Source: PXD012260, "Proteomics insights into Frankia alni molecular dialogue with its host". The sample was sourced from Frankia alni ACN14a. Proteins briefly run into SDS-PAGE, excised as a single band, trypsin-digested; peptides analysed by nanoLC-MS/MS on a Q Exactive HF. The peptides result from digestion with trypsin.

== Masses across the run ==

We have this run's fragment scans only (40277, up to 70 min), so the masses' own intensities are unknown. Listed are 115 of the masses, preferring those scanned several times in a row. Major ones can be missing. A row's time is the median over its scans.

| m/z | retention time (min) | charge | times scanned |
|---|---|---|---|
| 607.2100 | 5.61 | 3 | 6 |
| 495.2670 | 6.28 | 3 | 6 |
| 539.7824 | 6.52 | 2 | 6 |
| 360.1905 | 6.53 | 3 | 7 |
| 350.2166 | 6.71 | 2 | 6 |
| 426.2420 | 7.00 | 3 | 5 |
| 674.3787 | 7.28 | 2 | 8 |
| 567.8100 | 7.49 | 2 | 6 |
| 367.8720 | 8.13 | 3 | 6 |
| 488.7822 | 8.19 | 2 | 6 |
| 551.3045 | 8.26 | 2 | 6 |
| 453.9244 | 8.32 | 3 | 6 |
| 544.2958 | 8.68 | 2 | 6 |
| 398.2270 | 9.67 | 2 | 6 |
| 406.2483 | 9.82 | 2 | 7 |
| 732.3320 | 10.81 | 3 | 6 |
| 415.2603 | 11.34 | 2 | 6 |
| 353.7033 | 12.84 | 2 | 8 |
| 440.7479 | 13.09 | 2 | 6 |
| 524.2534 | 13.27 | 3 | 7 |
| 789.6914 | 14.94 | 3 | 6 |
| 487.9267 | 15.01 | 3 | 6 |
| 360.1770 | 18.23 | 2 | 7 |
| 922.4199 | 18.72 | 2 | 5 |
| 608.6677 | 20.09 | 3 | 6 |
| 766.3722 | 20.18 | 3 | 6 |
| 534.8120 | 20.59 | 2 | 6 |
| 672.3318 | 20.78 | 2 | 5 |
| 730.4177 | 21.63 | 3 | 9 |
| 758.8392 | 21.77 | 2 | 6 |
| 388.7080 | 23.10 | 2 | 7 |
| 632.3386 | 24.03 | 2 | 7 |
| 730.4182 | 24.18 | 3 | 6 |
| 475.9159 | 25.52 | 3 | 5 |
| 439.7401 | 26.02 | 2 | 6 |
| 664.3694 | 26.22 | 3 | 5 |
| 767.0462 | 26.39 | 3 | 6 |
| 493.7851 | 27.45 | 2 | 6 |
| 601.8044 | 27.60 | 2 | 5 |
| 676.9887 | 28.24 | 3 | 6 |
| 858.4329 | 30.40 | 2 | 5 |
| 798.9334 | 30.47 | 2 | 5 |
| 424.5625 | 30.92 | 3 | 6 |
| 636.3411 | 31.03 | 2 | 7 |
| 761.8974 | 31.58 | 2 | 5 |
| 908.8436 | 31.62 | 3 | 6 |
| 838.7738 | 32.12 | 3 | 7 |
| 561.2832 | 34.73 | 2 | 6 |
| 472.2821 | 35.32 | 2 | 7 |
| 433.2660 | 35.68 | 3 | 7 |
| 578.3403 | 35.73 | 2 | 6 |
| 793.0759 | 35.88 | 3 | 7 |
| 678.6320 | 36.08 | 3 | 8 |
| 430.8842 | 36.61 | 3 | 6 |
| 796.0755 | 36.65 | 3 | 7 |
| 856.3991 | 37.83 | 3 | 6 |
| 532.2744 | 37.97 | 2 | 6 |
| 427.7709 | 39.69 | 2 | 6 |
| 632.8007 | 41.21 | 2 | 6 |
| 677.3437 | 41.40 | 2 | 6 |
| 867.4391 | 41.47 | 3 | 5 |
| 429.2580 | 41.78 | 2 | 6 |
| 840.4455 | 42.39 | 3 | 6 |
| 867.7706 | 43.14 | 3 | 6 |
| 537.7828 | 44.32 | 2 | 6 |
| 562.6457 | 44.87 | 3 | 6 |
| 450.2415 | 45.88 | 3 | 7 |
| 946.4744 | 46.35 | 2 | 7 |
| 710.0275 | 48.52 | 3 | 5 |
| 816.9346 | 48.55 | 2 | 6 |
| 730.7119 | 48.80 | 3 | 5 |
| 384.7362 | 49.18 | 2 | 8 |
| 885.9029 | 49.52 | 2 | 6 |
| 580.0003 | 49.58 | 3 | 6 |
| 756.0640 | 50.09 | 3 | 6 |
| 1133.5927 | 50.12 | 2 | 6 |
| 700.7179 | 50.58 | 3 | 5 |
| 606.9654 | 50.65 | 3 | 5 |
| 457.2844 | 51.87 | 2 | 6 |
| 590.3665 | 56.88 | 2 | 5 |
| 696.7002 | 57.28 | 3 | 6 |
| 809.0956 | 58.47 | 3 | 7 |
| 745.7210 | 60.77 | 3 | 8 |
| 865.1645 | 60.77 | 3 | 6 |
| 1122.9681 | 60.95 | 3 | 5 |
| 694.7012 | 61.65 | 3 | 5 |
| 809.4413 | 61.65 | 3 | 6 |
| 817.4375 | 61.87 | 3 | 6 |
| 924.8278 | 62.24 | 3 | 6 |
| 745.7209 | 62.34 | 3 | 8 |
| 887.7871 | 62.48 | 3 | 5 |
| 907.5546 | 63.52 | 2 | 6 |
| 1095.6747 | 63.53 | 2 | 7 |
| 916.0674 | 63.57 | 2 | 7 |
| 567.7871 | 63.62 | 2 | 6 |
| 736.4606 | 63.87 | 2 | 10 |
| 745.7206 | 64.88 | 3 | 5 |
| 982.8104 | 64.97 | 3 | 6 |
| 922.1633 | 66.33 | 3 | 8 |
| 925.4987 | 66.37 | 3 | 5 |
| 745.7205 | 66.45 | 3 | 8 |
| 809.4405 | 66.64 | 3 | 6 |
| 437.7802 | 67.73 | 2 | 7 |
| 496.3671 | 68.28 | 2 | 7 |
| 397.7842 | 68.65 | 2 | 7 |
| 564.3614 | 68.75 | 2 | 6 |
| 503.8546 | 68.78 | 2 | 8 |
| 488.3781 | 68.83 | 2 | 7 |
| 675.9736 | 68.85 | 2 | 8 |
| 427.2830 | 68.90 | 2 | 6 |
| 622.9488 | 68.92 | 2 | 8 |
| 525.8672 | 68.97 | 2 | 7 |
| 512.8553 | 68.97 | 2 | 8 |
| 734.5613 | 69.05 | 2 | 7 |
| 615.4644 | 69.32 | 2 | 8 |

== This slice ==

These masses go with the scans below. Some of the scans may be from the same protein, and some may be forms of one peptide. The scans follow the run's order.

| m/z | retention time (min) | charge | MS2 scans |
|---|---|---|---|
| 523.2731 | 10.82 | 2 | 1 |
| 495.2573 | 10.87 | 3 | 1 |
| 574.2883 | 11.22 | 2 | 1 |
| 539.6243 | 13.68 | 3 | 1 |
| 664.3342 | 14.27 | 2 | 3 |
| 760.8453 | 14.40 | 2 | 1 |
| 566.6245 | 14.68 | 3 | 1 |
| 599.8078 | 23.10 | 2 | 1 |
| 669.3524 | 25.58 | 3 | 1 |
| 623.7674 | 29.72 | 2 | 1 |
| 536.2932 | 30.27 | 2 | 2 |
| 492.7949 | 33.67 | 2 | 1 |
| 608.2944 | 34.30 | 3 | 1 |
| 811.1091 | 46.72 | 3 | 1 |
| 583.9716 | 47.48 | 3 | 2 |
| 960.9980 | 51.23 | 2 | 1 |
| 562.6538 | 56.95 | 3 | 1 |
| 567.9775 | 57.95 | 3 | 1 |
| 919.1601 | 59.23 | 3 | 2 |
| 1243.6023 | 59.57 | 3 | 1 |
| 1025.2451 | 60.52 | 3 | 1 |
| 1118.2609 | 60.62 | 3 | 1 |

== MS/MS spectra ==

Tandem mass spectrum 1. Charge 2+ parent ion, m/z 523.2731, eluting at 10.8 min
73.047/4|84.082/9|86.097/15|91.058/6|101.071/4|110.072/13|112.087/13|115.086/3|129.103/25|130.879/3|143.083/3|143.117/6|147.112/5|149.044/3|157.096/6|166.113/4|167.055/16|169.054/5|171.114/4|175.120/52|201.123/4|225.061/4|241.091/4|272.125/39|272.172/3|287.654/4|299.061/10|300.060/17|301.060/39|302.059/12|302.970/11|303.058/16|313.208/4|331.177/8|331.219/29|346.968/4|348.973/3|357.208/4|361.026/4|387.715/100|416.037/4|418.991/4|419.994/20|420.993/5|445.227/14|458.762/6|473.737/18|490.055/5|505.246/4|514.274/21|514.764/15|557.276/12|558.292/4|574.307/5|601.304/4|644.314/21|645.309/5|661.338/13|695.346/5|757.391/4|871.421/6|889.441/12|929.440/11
Hits:
* VGDLSGGERR (prob. 0.99)
Fragment matches:
y7^2 387.72
y1 175.12
b3 272.13
y2 331.22
a2 129.10
precursor-H2O^2 514.27
y6-NH3 644.31
y9^2 473.74
precursor-NH3^2 514.76
imm(L/I) 86.10
y8^2 445.23
imm(R-NH3) 112.09
y6 661.34
y5-NH3 557.28
y8 889.44
y9-NH3 929.44
y6^2 331.18
b2 157.10
b9 871.42
y5 574.31
y2-H2O 313.21
y5^2 287.65
LS internal 201.12
y7-NH3 757.39

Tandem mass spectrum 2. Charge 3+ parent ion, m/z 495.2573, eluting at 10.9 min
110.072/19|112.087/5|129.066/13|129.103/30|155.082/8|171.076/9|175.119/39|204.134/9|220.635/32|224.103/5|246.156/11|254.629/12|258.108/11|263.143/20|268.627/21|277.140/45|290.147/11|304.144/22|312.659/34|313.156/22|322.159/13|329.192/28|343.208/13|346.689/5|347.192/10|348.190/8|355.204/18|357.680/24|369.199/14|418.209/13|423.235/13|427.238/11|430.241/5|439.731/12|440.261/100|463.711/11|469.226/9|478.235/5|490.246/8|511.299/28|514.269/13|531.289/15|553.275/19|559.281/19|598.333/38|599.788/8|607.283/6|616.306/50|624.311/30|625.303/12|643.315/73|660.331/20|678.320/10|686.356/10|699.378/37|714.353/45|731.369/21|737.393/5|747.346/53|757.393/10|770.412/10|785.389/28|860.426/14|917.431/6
Hits:
* RAAAGSEAATSAPPAR (prob. 0.99)
Fragment matches:
y4 440.26
b7 643.32
b8 714.35
y1 175.12
y6 598.33
y7 699.38
y4^2 220.64
y5 511.30
b9 785.39
b8^2 357.68
b7-H2O^2 313.16
AG internal 129.07
y4-NH3 423.24
b7^2 322.16
b6 514.27
y3 343.21
b7-H2O 625.30
y2 246.16
b5 427.24
a9 757.39
a8 686.36
y8 770.41
imm(R-NH3) 112.09
b11-H2O^2 478.24

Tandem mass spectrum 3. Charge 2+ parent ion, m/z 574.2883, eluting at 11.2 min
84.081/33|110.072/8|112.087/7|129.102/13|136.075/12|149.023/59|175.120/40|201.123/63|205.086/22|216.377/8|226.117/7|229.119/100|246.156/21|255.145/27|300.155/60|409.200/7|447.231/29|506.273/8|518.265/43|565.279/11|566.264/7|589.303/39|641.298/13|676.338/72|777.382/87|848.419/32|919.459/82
Hits:
* VEAATSAAGGGTR (prob. 0.99)
Fragment matches:
b2 229.12
y9 777.38
y11 919.46
y8 676.34
a2 201.12
b3 300.16
y6 518.27
y1 175.12
y7 589.30
y10 848.42
y5 447.23
precursor-H2O^2 565.28
imm(R-NH3) 112.09

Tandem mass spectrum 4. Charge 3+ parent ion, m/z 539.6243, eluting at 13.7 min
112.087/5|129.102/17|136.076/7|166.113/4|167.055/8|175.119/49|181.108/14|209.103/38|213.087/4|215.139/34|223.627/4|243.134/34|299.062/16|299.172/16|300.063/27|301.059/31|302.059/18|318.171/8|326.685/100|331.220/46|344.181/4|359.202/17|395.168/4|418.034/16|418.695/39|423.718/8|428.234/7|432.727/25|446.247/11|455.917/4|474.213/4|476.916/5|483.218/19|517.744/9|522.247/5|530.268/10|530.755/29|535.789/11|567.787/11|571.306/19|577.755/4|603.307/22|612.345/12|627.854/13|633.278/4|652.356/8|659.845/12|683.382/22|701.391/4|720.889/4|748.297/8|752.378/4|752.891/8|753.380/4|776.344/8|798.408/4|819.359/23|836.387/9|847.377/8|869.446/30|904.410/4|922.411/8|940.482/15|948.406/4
Hits:
* LGQIAGKPM(ox)DTTGRR (prob. 0.90)
Fragment matches:
y1 175.12
y2 331.22
y11^2 603.31
y11-CH4SO^2 571.31
b3 299.17
y12^2 659.85
y10-CH4SO^2 535.79
y10^2 567.79
y9-H2O^2 530.27
imm(R-NH3) 112.09
y6-H2O^2 344.18
y2^2 166.11

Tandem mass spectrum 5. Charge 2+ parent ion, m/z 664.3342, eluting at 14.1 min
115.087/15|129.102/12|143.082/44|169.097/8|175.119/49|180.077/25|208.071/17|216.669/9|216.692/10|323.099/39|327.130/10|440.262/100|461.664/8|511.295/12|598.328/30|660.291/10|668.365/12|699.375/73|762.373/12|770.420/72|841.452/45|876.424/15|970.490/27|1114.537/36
Relative to scan 2, this peptide measures about 156.10 Da lighter. Shared peaks include scan 2's y1, y4, y5, y6, y7 and y8.
Hits:
* AAAGSEAATSAPPAR (prob. 0.99)
Fragment matches:
y4 440.26
y7 699.38
y8 770.42
y1 175.12
y9 841.45
b2 143.08
y12 1114.54
y6 598.33
y10 970.49
a2 115.09
y5 511.30
AP internal 169.10

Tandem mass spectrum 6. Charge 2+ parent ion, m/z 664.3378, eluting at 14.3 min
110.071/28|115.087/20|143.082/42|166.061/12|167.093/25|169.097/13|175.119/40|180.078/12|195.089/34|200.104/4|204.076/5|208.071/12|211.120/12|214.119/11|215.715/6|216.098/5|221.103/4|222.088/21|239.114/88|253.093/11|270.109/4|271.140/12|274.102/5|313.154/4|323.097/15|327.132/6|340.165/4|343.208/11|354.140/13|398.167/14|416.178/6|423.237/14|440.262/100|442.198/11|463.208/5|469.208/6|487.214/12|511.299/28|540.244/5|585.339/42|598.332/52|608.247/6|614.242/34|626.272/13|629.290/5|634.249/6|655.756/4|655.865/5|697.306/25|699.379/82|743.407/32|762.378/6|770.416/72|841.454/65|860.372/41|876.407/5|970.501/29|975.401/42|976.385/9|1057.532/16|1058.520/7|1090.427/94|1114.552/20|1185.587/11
Same precursor as scan 5 and at about the same time. Recurring here: scan 5's y4, y5, y6, y7, y8, y9, y10 and y12.
Hits:
* AAAGSEAATSAPPAR (prob. 0.90)
Fragment matches:
y4 440.26
y7 699.38
y8 770.42
y9 841.45
y6 598.33
b2 143.08
y1 175.12
y10 970.50
y5 511.30
y12 1114.55
a2 115.09
y11 1057.53
y4-NH3 423.24
AP internal 169.10
b6 487.21
b4 271.14
y13 1185.59
b3 214.12
y3 343.21
b6-H2O 469.21
b8 629.29
AGS internal 216.10
b7-H2O 540.24
GSE internal 274.10
AAG internal 200.10
b5-H2O 340.17

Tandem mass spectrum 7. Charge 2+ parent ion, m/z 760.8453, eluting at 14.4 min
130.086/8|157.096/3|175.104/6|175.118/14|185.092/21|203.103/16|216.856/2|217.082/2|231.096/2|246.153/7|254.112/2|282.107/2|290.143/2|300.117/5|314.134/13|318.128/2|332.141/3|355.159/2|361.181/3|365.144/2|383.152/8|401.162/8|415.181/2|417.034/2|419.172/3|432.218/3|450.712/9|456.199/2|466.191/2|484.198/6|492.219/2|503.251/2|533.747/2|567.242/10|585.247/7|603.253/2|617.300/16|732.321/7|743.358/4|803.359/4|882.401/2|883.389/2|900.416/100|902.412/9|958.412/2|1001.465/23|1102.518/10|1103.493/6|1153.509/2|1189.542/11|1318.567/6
Hits:
* TTESTTPADNAAADR (prob. 0.99)
Fragment matches:
y9 900.42
y10 1001.47
b2-H2O 185.09
y6 617.30
b2 203.10
y1 175.12
b3-H2O 314.13
y12 1189.54
y11 1102.52
y9^2 450.71
b4-H2O 401.16
y7 732.32
y13 1318.57
a2 175.10
TES-H2O internal 300.12
y8 803.36
b3 332.14
y3 361.18
y4 432.22
b4 419.17
y9-H2O 882.40
y9-NH3 883.39
TES internal 318.13
ES internal 217.08
b6-H2O 603.25
TE internal 231.10
y5 503.25
y2 290.14

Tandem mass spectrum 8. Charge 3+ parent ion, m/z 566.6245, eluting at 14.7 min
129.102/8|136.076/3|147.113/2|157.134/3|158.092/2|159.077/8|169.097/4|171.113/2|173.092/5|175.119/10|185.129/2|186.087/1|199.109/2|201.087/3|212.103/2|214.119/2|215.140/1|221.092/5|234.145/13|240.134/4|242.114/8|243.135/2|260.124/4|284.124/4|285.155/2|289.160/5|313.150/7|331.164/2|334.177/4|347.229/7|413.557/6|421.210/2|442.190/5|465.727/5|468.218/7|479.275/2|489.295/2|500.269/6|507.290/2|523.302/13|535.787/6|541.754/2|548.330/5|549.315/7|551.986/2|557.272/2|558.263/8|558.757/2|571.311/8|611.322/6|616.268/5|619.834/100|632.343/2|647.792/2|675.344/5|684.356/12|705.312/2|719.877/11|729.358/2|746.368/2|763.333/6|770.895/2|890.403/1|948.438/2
Hits:
* TGTAEPAAAGTTGPRPSR (prob. 0.90)
Fragment matches:
y13^2 619.83
y14^2 684.36
y15^2 719.88
y1 175.12
y12^2 571.31
b2 159.08
b3-H2O 242.11
b4-H2O 313.15
y13-NH3^2 611.32
y11^2 535.79
y10^2 500.27
b5-H2O 442.19
TA internal 173.09
y14-H2O^2 675.34
PA internal 169.10
b3 260.12
PAA internal 240.13
AE internal 201.09
b4 331.16
AAA internal 214.12
y1-NH3 158.09

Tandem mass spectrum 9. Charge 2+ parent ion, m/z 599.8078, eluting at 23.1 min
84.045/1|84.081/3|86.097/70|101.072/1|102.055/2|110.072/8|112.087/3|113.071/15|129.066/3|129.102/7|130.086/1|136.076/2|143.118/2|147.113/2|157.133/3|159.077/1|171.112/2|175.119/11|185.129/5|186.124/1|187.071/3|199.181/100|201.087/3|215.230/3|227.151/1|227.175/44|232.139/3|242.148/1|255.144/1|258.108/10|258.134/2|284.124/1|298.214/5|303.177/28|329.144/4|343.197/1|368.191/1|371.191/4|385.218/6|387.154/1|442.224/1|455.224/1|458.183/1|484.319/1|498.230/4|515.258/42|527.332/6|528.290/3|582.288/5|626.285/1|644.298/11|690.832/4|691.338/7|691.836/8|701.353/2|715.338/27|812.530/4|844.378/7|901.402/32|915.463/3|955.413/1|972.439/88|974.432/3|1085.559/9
Hits:
* IIAGEAEPDAGR (prob. 0.99)
Fragment matches:
a2 199.18
y10 972.44
imm(L/I) 86.10
b2 227.18
y5 515.26
y9 901.40
y3 303.18
y7 715.34
y6 644.30
y1 175.12
AGE internal 258.11
y8 844.38
IA internal 185.13
b3 298.21
IAGE internal 371.19
y5-NH3 498.23
AGEA internal 329.14
EA internal 201.09
GE internal 187.07
AG internal 129.07
IA-CO internal 157.13
imm(R-NH3) 112.09
y2 232.14
imm(E) 102.06
IAG internal 242.15
imm(E-H2O) 84.05
GEAE internal 387.15
y6-H2O 626.29
GE-CO internal 159.08
AG-CO internal 101.07
PDA internal 284.12
y10-NH3 955.41

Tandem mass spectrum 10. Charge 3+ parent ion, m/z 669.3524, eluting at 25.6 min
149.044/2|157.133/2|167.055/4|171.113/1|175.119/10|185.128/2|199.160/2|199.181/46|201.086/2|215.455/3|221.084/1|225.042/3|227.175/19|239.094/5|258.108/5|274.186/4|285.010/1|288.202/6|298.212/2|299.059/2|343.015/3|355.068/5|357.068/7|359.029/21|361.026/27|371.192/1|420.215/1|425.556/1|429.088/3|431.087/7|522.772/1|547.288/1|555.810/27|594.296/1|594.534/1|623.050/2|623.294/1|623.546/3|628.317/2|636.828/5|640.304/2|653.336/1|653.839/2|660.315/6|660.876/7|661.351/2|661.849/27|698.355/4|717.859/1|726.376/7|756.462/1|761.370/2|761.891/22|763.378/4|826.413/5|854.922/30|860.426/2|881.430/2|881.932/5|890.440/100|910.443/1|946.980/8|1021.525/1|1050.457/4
Relative to scan 9, this peptide measures about 807.43 Da heavier. Shared peaks include that scan's b2, b3 and y1.
Hits:
* IIAGEAEPDAGRVVHAGSTR (prob. 0.99)
Fragment matches:
y18^2 890.44
a2 199.18
y17^2 854.92
y11^2 555.81
y13^2 661.85
y15^2 761.89
b2 227.18
y1 175.12
y19^2 946.98
y14^2 726.38
AGE internal 258.11
y18-NH3^2 881.93
y16^2 826.41
b3 298.21
y13-NH3^2 M+1 653.84
y18-H2O^2 881.43
EA internal 201.09
y6 628.32
IA internal 185.13
IA-CO internal 157.13
y13-NH3^2 653.34
IAGE internal 371.19
y14-NH3^2 717.86
y4 420.22

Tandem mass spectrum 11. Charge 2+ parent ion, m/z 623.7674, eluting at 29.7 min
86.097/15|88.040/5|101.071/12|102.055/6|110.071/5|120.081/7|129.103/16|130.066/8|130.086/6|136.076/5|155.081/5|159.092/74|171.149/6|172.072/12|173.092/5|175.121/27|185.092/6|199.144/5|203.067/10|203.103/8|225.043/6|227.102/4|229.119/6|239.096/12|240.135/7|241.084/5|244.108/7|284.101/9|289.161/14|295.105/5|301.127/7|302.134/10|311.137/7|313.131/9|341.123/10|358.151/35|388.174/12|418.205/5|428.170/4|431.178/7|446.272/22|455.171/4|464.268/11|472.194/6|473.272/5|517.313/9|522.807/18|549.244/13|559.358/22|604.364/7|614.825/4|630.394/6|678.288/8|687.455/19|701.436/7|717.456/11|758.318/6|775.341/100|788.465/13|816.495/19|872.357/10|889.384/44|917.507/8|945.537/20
Hits:
* NGWNPEMENR (prob. 0.99)
Fragment matches:
y6 775.34
imm(W) 159.09
y7 889.38
b3 358.15
y1 175.12
y2 289.16
y4 549.24
y6^2 388.17
b2 172.07
b3-NH3 341.12
y7-NH3 872.36
y5 678.29
WN internal 301.13
GW internal 244.11
y6-NH3 758.32
b4 472.19
imm(E) 102.06
y3 418.21
b4-NH3 455.17
PE internal 227.10
Probably mixed in: SDVEEKLGTLR [z=2] - b2 203.07, b3 302.13, b4 431.18, y4 446.27, y5 559.36, y6 687.46, y7 816.50, y8 945.54

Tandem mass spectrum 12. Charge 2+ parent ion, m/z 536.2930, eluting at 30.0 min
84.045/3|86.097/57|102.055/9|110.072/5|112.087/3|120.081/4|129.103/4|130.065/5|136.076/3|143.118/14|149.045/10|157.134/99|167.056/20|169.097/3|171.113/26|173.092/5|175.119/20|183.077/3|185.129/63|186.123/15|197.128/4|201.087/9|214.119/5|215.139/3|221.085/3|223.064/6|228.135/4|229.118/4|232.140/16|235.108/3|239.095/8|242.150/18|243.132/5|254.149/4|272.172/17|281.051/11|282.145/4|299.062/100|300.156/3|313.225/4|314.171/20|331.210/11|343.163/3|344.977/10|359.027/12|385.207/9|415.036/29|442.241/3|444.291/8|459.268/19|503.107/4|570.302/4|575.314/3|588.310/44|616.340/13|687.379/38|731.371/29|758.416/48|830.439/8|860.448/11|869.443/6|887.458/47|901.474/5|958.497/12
Hits:
* ALEAVEQVGR (prob. 0.99)
Fragment matches:
a2 157.13
b2 185.13
imm(L/I) 86.10
y7 758.42
y8 887.46
y5 588.31
y6 687.38
AV internal 171.11
y1 175.12
b3 314.17
y4 459.27
y2 232.14
AV-CO internal 143.12
y3 331.21
imm(E) 102.06
EA internal 201.09
b4 385.21
y8-H2O 869.44
LE internal 243.13
EA-CO internal 173.09
QV internal 228.14
EAV-H2O internal 282.15
VE internal 229.12
y5-H2O 570.30
imm(E-H2O) 84.05
EA-H2O internal 183.08
LE-CO internal 215.14
y4-NH3 442.24
imm(R-NH3) 112.09
EAV internal 300.16

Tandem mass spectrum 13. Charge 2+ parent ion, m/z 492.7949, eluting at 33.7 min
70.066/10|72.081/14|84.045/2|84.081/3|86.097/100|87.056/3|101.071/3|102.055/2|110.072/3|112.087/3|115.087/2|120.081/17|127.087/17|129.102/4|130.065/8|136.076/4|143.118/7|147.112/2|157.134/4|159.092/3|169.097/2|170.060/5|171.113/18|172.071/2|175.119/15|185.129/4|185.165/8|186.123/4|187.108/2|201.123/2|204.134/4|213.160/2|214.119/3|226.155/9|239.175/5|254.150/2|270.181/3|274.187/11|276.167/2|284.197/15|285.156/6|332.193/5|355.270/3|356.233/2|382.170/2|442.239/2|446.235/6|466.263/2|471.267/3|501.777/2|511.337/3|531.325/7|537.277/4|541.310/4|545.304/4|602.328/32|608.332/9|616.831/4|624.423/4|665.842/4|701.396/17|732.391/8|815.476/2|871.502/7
Hits:
* IGLVGVNGAGK (prob. 0.99)
Fragment matches:
imm(L/I) 86.10
y7 602.33
b2 171.11
y8 701.40
b3 284.20
imm(V) 72.08
LV-CO internal 185.17
y10 871.50
a2 143.12
y5 446.24
y4 332.19
y1-H2O 129.10
y2 204.13
y6 545.30
y2-H2O 186.12
VN internal 214.12
imm(N) 87.06
imm(K-NH3) 84.08
GLV internal 270.18
y2-NH3 187.11
LV internal 213.16
NG internal 172.07
y1 147.11

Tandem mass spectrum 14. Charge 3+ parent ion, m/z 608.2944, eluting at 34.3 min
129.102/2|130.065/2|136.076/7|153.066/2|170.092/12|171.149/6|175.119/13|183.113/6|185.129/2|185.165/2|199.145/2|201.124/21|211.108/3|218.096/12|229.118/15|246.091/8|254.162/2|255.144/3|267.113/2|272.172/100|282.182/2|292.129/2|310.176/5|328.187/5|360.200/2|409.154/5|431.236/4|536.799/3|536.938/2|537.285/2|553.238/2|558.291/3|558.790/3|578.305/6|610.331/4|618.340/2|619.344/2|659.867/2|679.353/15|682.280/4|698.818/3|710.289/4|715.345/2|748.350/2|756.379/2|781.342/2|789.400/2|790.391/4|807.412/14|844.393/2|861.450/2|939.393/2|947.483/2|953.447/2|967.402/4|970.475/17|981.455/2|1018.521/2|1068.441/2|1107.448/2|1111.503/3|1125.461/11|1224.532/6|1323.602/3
Hits:
* EVVVGTGAEHEWAADPR (prob. 0.99)
Fragment matches:
y2 272.17
a2 201.12
b2 229.12
y1 175.12
VV-CO internal 171.15
b3-H2O 310.18
b3 328.19
b2-H2O 211.11
y2-NH3 255.14
y13^2 698.82
VV internal 199.15
y2-H2O 254.16
y7 844.39
y8 981.46
y14^2 748.35

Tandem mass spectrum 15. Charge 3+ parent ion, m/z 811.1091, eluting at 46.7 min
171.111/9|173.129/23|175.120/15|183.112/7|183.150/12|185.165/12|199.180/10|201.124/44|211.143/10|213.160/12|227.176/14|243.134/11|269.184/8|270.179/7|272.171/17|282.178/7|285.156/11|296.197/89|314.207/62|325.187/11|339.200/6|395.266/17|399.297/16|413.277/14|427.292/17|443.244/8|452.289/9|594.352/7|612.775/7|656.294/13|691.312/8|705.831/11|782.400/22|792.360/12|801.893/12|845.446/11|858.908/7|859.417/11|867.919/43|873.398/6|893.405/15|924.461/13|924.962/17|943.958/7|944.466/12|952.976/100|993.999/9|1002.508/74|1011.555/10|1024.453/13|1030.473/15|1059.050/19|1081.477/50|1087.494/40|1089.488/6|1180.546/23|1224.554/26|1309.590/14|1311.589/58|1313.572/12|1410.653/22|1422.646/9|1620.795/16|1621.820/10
Hits: not identified

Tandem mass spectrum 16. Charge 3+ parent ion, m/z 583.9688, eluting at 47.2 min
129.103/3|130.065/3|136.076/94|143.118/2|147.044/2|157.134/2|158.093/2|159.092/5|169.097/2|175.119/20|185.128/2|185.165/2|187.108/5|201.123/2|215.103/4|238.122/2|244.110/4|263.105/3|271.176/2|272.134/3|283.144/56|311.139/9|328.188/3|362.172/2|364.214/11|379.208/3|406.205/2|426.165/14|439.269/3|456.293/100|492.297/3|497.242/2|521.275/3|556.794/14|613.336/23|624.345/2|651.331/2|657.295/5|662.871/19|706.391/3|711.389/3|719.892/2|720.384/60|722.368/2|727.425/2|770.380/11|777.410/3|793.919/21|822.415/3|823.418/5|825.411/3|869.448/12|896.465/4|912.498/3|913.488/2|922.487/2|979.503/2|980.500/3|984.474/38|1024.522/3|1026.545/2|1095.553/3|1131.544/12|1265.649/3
Hits:
* YFDVLAQADRDPAIR (prob. 0.99)
Fragment matches:
y4 456.29
imm(Y) 136.08
y13^2 720.38
a2 283.14
y11^2 613.34
y14^2 793.92
y1 175.12
y12^2 662.87
b3 426.17
y10^2 556.79
y6^2 364.21
b2 311.14
DV-CO internal 187.11
DV internal 215.10
y8-NH3 896.47
y4-NH3 439.27
DVL internal 328.19
y9^2 521.28
FD internal 263.11
y9-NH3 1024.52
y10-NH3 1095.55
DR internal 272.13
PA internal 169.10
y6 727.43
FDV internal 362.17
y1-NH3 158.09
LA-CO internal 157.13
y8 913.49
y2-NH3 271.18
LA internal 185.13

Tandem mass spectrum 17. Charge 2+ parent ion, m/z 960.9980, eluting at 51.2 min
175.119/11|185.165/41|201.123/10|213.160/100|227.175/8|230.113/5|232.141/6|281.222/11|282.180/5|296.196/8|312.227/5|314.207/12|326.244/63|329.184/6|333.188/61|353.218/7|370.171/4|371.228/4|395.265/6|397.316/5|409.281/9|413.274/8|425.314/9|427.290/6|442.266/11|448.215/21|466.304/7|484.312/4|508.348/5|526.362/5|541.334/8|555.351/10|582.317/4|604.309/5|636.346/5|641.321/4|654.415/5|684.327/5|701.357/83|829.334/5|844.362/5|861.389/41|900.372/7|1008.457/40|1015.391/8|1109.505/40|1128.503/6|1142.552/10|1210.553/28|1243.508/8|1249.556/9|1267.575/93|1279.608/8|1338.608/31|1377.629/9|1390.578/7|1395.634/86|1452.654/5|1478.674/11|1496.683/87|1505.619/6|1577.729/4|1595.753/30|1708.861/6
Hits:
* VLIVTGAGTTFC(cam)PGVDTGR (prob. 0.99)
Fragment matches:
b2 213.16
y12 1267.58
y15 1496.68
y14 1395.63
y7 701.36
b3 326.24
y3 333.19
y8 861.39
a2 185.17
y9 1008.46
y10 1109.51
y13 1338.61
y16 1595.75
y11 1210.55
y4 448.22
IVT internal 314.21
y15-H2O 1478.67
y1 175.12
VT internal 201.12
b4 425.31
y14-H2O 1377.63
y12-H2O 1249.56
LI internal 227.18
IVT-H2O internal 296.20
LIVT internal 427.29
VTGA internal 329.18
y2 232.14
y6 604.31
b5 526.36
a4 397.32
b5-H2O 508.35
y7-NH3 684.33
TGA internal 230.11
b7 654.42
y8-NH3 844.36
IVTG internal 371.23
y16-H2O 1577.73

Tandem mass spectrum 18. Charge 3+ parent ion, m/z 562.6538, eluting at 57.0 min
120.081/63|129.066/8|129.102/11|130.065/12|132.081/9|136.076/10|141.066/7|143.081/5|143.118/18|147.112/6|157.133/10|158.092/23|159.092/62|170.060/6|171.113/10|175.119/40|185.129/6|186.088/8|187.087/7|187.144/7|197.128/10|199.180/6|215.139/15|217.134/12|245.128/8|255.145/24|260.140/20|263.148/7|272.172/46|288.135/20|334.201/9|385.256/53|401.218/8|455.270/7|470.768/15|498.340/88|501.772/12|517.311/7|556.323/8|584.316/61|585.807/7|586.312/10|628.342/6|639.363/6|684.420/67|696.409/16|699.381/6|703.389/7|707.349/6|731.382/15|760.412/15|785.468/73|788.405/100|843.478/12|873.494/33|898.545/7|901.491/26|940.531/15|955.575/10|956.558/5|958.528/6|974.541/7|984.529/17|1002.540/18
Hits:
* RGLAGEFGITWLLPR (prob. 0.99)
Fragment matches:
b8 788.41
y4 498.34
y6 785.47
y5 684.42
imm(F) 120.08
imm(W) 159.09
b6 584.32
y3 385.26
y2 272.17
y1 175.12
a9 873.49
b9 901.49
y2-NH3 255.15
y1-NH3 158.09
TW-CO internal 260.14
TW internal 288.14
b10 1002.54
GL-CO internal 143.12
b10-H2O 984.53
IT internal 215.14
b7 731.38
a8 760.41
b10^2 501.77
precursor^2 843.48
LA-CO internal 157.13
IT-H2O internal 197.13
b11-H2O^2 M+1 586.31
y8 955.58
GL internal 171.11
y5-NH3^2 334.20
a6 556.32
ITW internal 401.22
AG internal 129.07
b11-H2O^2 585.81
b5 455.27
a10 974.54
IT-CO internal 187.14
a7 703.39
y7 898.55
b13-NH3^2 699.38
LA internal 185.13

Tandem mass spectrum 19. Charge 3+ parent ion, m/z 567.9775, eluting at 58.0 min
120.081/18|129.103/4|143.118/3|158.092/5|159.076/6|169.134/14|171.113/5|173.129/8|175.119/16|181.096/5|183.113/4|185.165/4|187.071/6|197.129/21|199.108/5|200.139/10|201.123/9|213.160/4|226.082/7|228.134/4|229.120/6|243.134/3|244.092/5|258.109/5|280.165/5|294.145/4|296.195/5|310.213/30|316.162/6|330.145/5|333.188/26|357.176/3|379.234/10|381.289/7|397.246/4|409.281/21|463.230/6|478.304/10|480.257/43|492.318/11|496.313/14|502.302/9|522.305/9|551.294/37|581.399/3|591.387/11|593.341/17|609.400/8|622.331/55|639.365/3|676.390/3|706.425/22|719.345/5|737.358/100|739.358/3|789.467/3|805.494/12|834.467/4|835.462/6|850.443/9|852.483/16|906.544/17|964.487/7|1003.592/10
Hits:
* PVLVSLENIDAAFGTR (prob. 0.99)
Fragment matches:
y7 737.36
y6 622.33
y4 480.26
y5 551.29
b3 310.21
y3 333.19
b2 197.13
b4 409.28
imm(F) 120.08
b8 852.48
y1 175.12
a2 169.13
b5 496.31
b6-H2O 591.39
b5-H2O 478.30
NI-CO internal 200.14
y8 850.44
SL internal 201.12
b6 609.40
SL-CO internal 173.13
y9 964.49
EN-H2O internal 226.08
a4 381.29
b8-NH3 835.46
y3-NH3 316.16
y4-NH3 463.23
ID internal 229.12
GT internal 159.08
DA internal 187.07
DAA internal 258.11
EN internal 244.09
y1-NH3 158.09
y7-H2O 719.35
VL internal 213.16
NI internal 228.13
VL-CO internal 185.17
b8-H2O 834.47
SL-H2O internal 183.11
LEN internal 357.18
LE internal 243.13
a6 581.40

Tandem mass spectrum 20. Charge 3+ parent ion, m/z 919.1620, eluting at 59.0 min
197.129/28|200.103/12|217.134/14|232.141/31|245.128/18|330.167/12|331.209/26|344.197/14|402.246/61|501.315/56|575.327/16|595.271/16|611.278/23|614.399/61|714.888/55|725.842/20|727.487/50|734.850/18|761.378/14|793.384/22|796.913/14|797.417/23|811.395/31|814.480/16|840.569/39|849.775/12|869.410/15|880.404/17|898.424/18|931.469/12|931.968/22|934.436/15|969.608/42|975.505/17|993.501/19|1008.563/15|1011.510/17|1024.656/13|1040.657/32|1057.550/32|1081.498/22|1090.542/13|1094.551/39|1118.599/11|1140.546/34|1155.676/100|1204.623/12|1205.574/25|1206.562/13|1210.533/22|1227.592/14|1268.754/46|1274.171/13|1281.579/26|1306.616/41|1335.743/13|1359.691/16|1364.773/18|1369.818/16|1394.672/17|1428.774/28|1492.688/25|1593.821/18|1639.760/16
Hits: no confident match
Several fragments fit a peptide of similar m/z: VPFWTDDTIADALTDR [z=2] - b2 197.13, b3 344.20, y7 761.38, y9 975.51, y10 1090.54, y12 1306.62, y13 1492.69, y14 1639.76

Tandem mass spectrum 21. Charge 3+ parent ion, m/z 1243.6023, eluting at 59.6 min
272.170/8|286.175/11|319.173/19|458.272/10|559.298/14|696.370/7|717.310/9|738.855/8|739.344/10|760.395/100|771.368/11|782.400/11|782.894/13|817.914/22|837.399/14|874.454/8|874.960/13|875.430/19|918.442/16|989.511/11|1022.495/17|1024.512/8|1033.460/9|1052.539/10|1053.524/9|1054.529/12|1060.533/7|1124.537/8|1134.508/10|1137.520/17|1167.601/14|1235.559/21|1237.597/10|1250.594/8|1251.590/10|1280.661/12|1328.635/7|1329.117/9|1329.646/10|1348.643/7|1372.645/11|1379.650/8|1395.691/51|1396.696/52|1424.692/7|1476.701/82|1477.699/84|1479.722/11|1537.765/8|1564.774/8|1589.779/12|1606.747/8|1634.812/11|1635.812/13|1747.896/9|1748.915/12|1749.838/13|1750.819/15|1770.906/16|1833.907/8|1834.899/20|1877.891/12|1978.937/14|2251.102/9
Hits:
* RPASFPPLADDLDPAAITGAC(cam)LPELDFDPSSAVGRS selected as M+3 (prob. 0.90)
Fragment matches:
y8 760.40
y14 M+1 1477.70
y14 1476.70
b13 M+1 1396.70
b13 1395.69
b16^2 817.91
y3 319.17
y9 875.43
y10 1022.50
y11 1137.52
b5 559.30
y19 1978.94
b11 1167.60
y16 1749.84
b16 M+1 1635.81
b17^2 M+1 874.96
y18 1877.89
y15 1589.78
b12 1280.66
b15^2 782.40
b16 1634.81
AIT internal 286.18
b10 1052.54
y12 M+1 1251.59
PELDFD internal 717.31
b17 1747.90
y26-NH3^2 1329.12
y14^2 738.86
y12 1250.59
b17^2 874.45
y13 1379.65
y26-H2O^2 1328.64

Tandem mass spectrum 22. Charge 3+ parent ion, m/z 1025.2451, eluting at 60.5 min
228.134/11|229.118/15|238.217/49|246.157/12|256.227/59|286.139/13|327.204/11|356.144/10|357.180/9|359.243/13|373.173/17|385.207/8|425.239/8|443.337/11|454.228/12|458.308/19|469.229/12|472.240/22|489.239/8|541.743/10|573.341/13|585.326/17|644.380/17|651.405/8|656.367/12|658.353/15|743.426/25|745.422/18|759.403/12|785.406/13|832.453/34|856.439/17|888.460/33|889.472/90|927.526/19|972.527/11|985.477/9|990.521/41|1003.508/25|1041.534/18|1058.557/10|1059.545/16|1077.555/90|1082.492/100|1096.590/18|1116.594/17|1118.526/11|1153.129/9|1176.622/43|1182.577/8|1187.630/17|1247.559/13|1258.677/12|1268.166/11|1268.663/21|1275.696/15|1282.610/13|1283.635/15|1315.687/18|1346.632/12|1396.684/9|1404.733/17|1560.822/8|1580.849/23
Hits: unidentified

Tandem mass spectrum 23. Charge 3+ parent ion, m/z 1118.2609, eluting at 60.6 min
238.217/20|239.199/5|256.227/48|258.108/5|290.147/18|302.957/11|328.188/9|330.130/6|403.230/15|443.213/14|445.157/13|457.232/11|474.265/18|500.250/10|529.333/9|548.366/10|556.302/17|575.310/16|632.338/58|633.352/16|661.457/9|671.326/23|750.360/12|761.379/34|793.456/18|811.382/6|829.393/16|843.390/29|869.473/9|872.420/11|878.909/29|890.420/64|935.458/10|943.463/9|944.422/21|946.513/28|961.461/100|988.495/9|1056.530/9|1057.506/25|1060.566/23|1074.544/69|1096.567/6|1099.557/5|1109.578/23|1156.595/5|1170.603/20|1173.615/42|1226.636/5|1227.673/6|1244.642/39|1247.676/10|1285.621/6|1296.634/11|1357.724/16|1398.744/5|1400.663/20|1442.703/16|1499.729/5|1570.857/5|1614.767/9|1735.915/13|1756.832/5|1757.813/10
Hits: no peptide assigned
Several fragments fit a peptide of similar m/z: DIDRPFLMPIEDVFTITGR [z=2] - b4 500.25, y7 793.46, b8 988.50, b12 1442.70, y15 1735.92

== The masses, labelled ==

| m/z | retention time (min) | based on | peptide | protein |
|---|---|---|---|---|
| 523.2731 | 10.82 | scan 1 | VGDLSGGERR | ABC transporter ATP-binding subunit (Q0RCC6) |
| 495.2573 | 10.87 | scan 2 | RAAAGSEAATSAPPAR | ABC transporter ATP-binding subunit (Q0RCC6) |
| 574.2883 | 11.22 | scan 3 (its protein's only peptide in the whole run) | VEAATSAAGGGTR | Uncharacterized protein (Q0RR45) (rests on one peptide) |
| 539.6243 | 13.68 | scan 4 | LGQIAGKPM(ox)DTTGRR | Enoyl-CoA hydratase/isomerase (Q0RGN3) |
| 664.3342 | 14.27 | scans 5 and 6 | AAAGSEAATSAPPAR | ABC transporter ATP-binding subunit (Q0RCC6) |
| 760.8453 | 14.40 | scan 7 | TTESTTPADNAAADR | Enoyl-CoA hydratase/isomerase (Q0RGN3) |
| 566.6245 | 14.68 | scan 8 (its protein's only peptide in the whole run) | TGTAEPAAAGTTGPRPSR | Glycosyltransferase RgtA/B/C/D-like domain-containing protein (Q0RRD2) (rests on one peptide) |
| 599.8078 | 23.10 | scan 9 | IIAGEAEPDAGR | ABC transporter ATP-binding subunit (Q0RCC6) |
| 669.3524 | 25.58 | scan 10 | IIAGEAEPDAGRVVHAGSTR | ABC transporter ATP-binding subunit (Q0RCC6) |
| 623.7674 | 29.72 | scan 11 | NGWNPEMENR | Enoyl-CoA hydratase/isomerase (Q0RGN3) |
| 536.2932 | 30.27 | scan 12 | ALEAVEQVGR | ABC transporter ATP-binding subunit (Q0RCC6) |
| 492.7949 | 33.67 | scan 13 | IGLVGVNGAGK | ABC transporter ATP-binding subunit (Q0RCC6) |
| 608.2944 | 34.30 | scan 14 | EVVVGTGAEHEWAADPR | ABC transporter ATP-binding subunit (Q0RCC6) |
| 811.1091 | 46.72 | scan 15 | unassigned | - |
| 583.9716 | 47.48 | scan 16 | YFDVLAQADRDPAIR | Enoyl-CoA hydratase/isomerase (Q0RGN3) |
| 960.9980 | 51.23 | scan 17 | VLIVTGAGTTFC(cam)PGVDTGR | Enoyl-CoA hydratase/isomerase (Q0RGN3) |
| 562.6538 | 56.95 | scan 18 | RGLAGEFGITWLLPR | Enoyl-CoA hydratase/isomerase (Q0RGN3) |
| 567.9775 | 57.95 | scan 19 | PVLVSLENIDAAFGTR | ABC transporter ATP-binding subunit (Q0RCC6) |
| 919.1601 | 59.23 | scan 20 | unassigned | - |
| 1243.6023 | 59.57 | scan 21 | RPASFPPLADDLDPAAITGAC(cam)LPELDFDPSSAVGRS selected as M+3 | Enoyl-CoA hydratase/isomerase (Q0RGN3) |
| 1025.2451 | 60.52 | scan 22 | unassigned | - |
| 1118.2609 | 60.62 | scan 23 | unassigned | - |

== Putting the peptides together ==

- Scans 1, 2, 5, 6, 9, 10, 12, 13, 14 and 19: 9 peptides of ABC transporter ATP-binding subunit (FRAAL6277, Q0RCC6). These scans cover residues 3-18, 50-69, 87-103, 312-322, 364-373, 403-412 and 495-510 of its 655 residues.
- Scans 4, 7, 11, 16, 17, 18 and 21: 7 peptides of Enoyl-CoA hydratase/isomerase (FRAAL4713, Q0RGN3). These scans cover residues 2-16, 60-118, 167-181 and 284-319 of its 319 residues.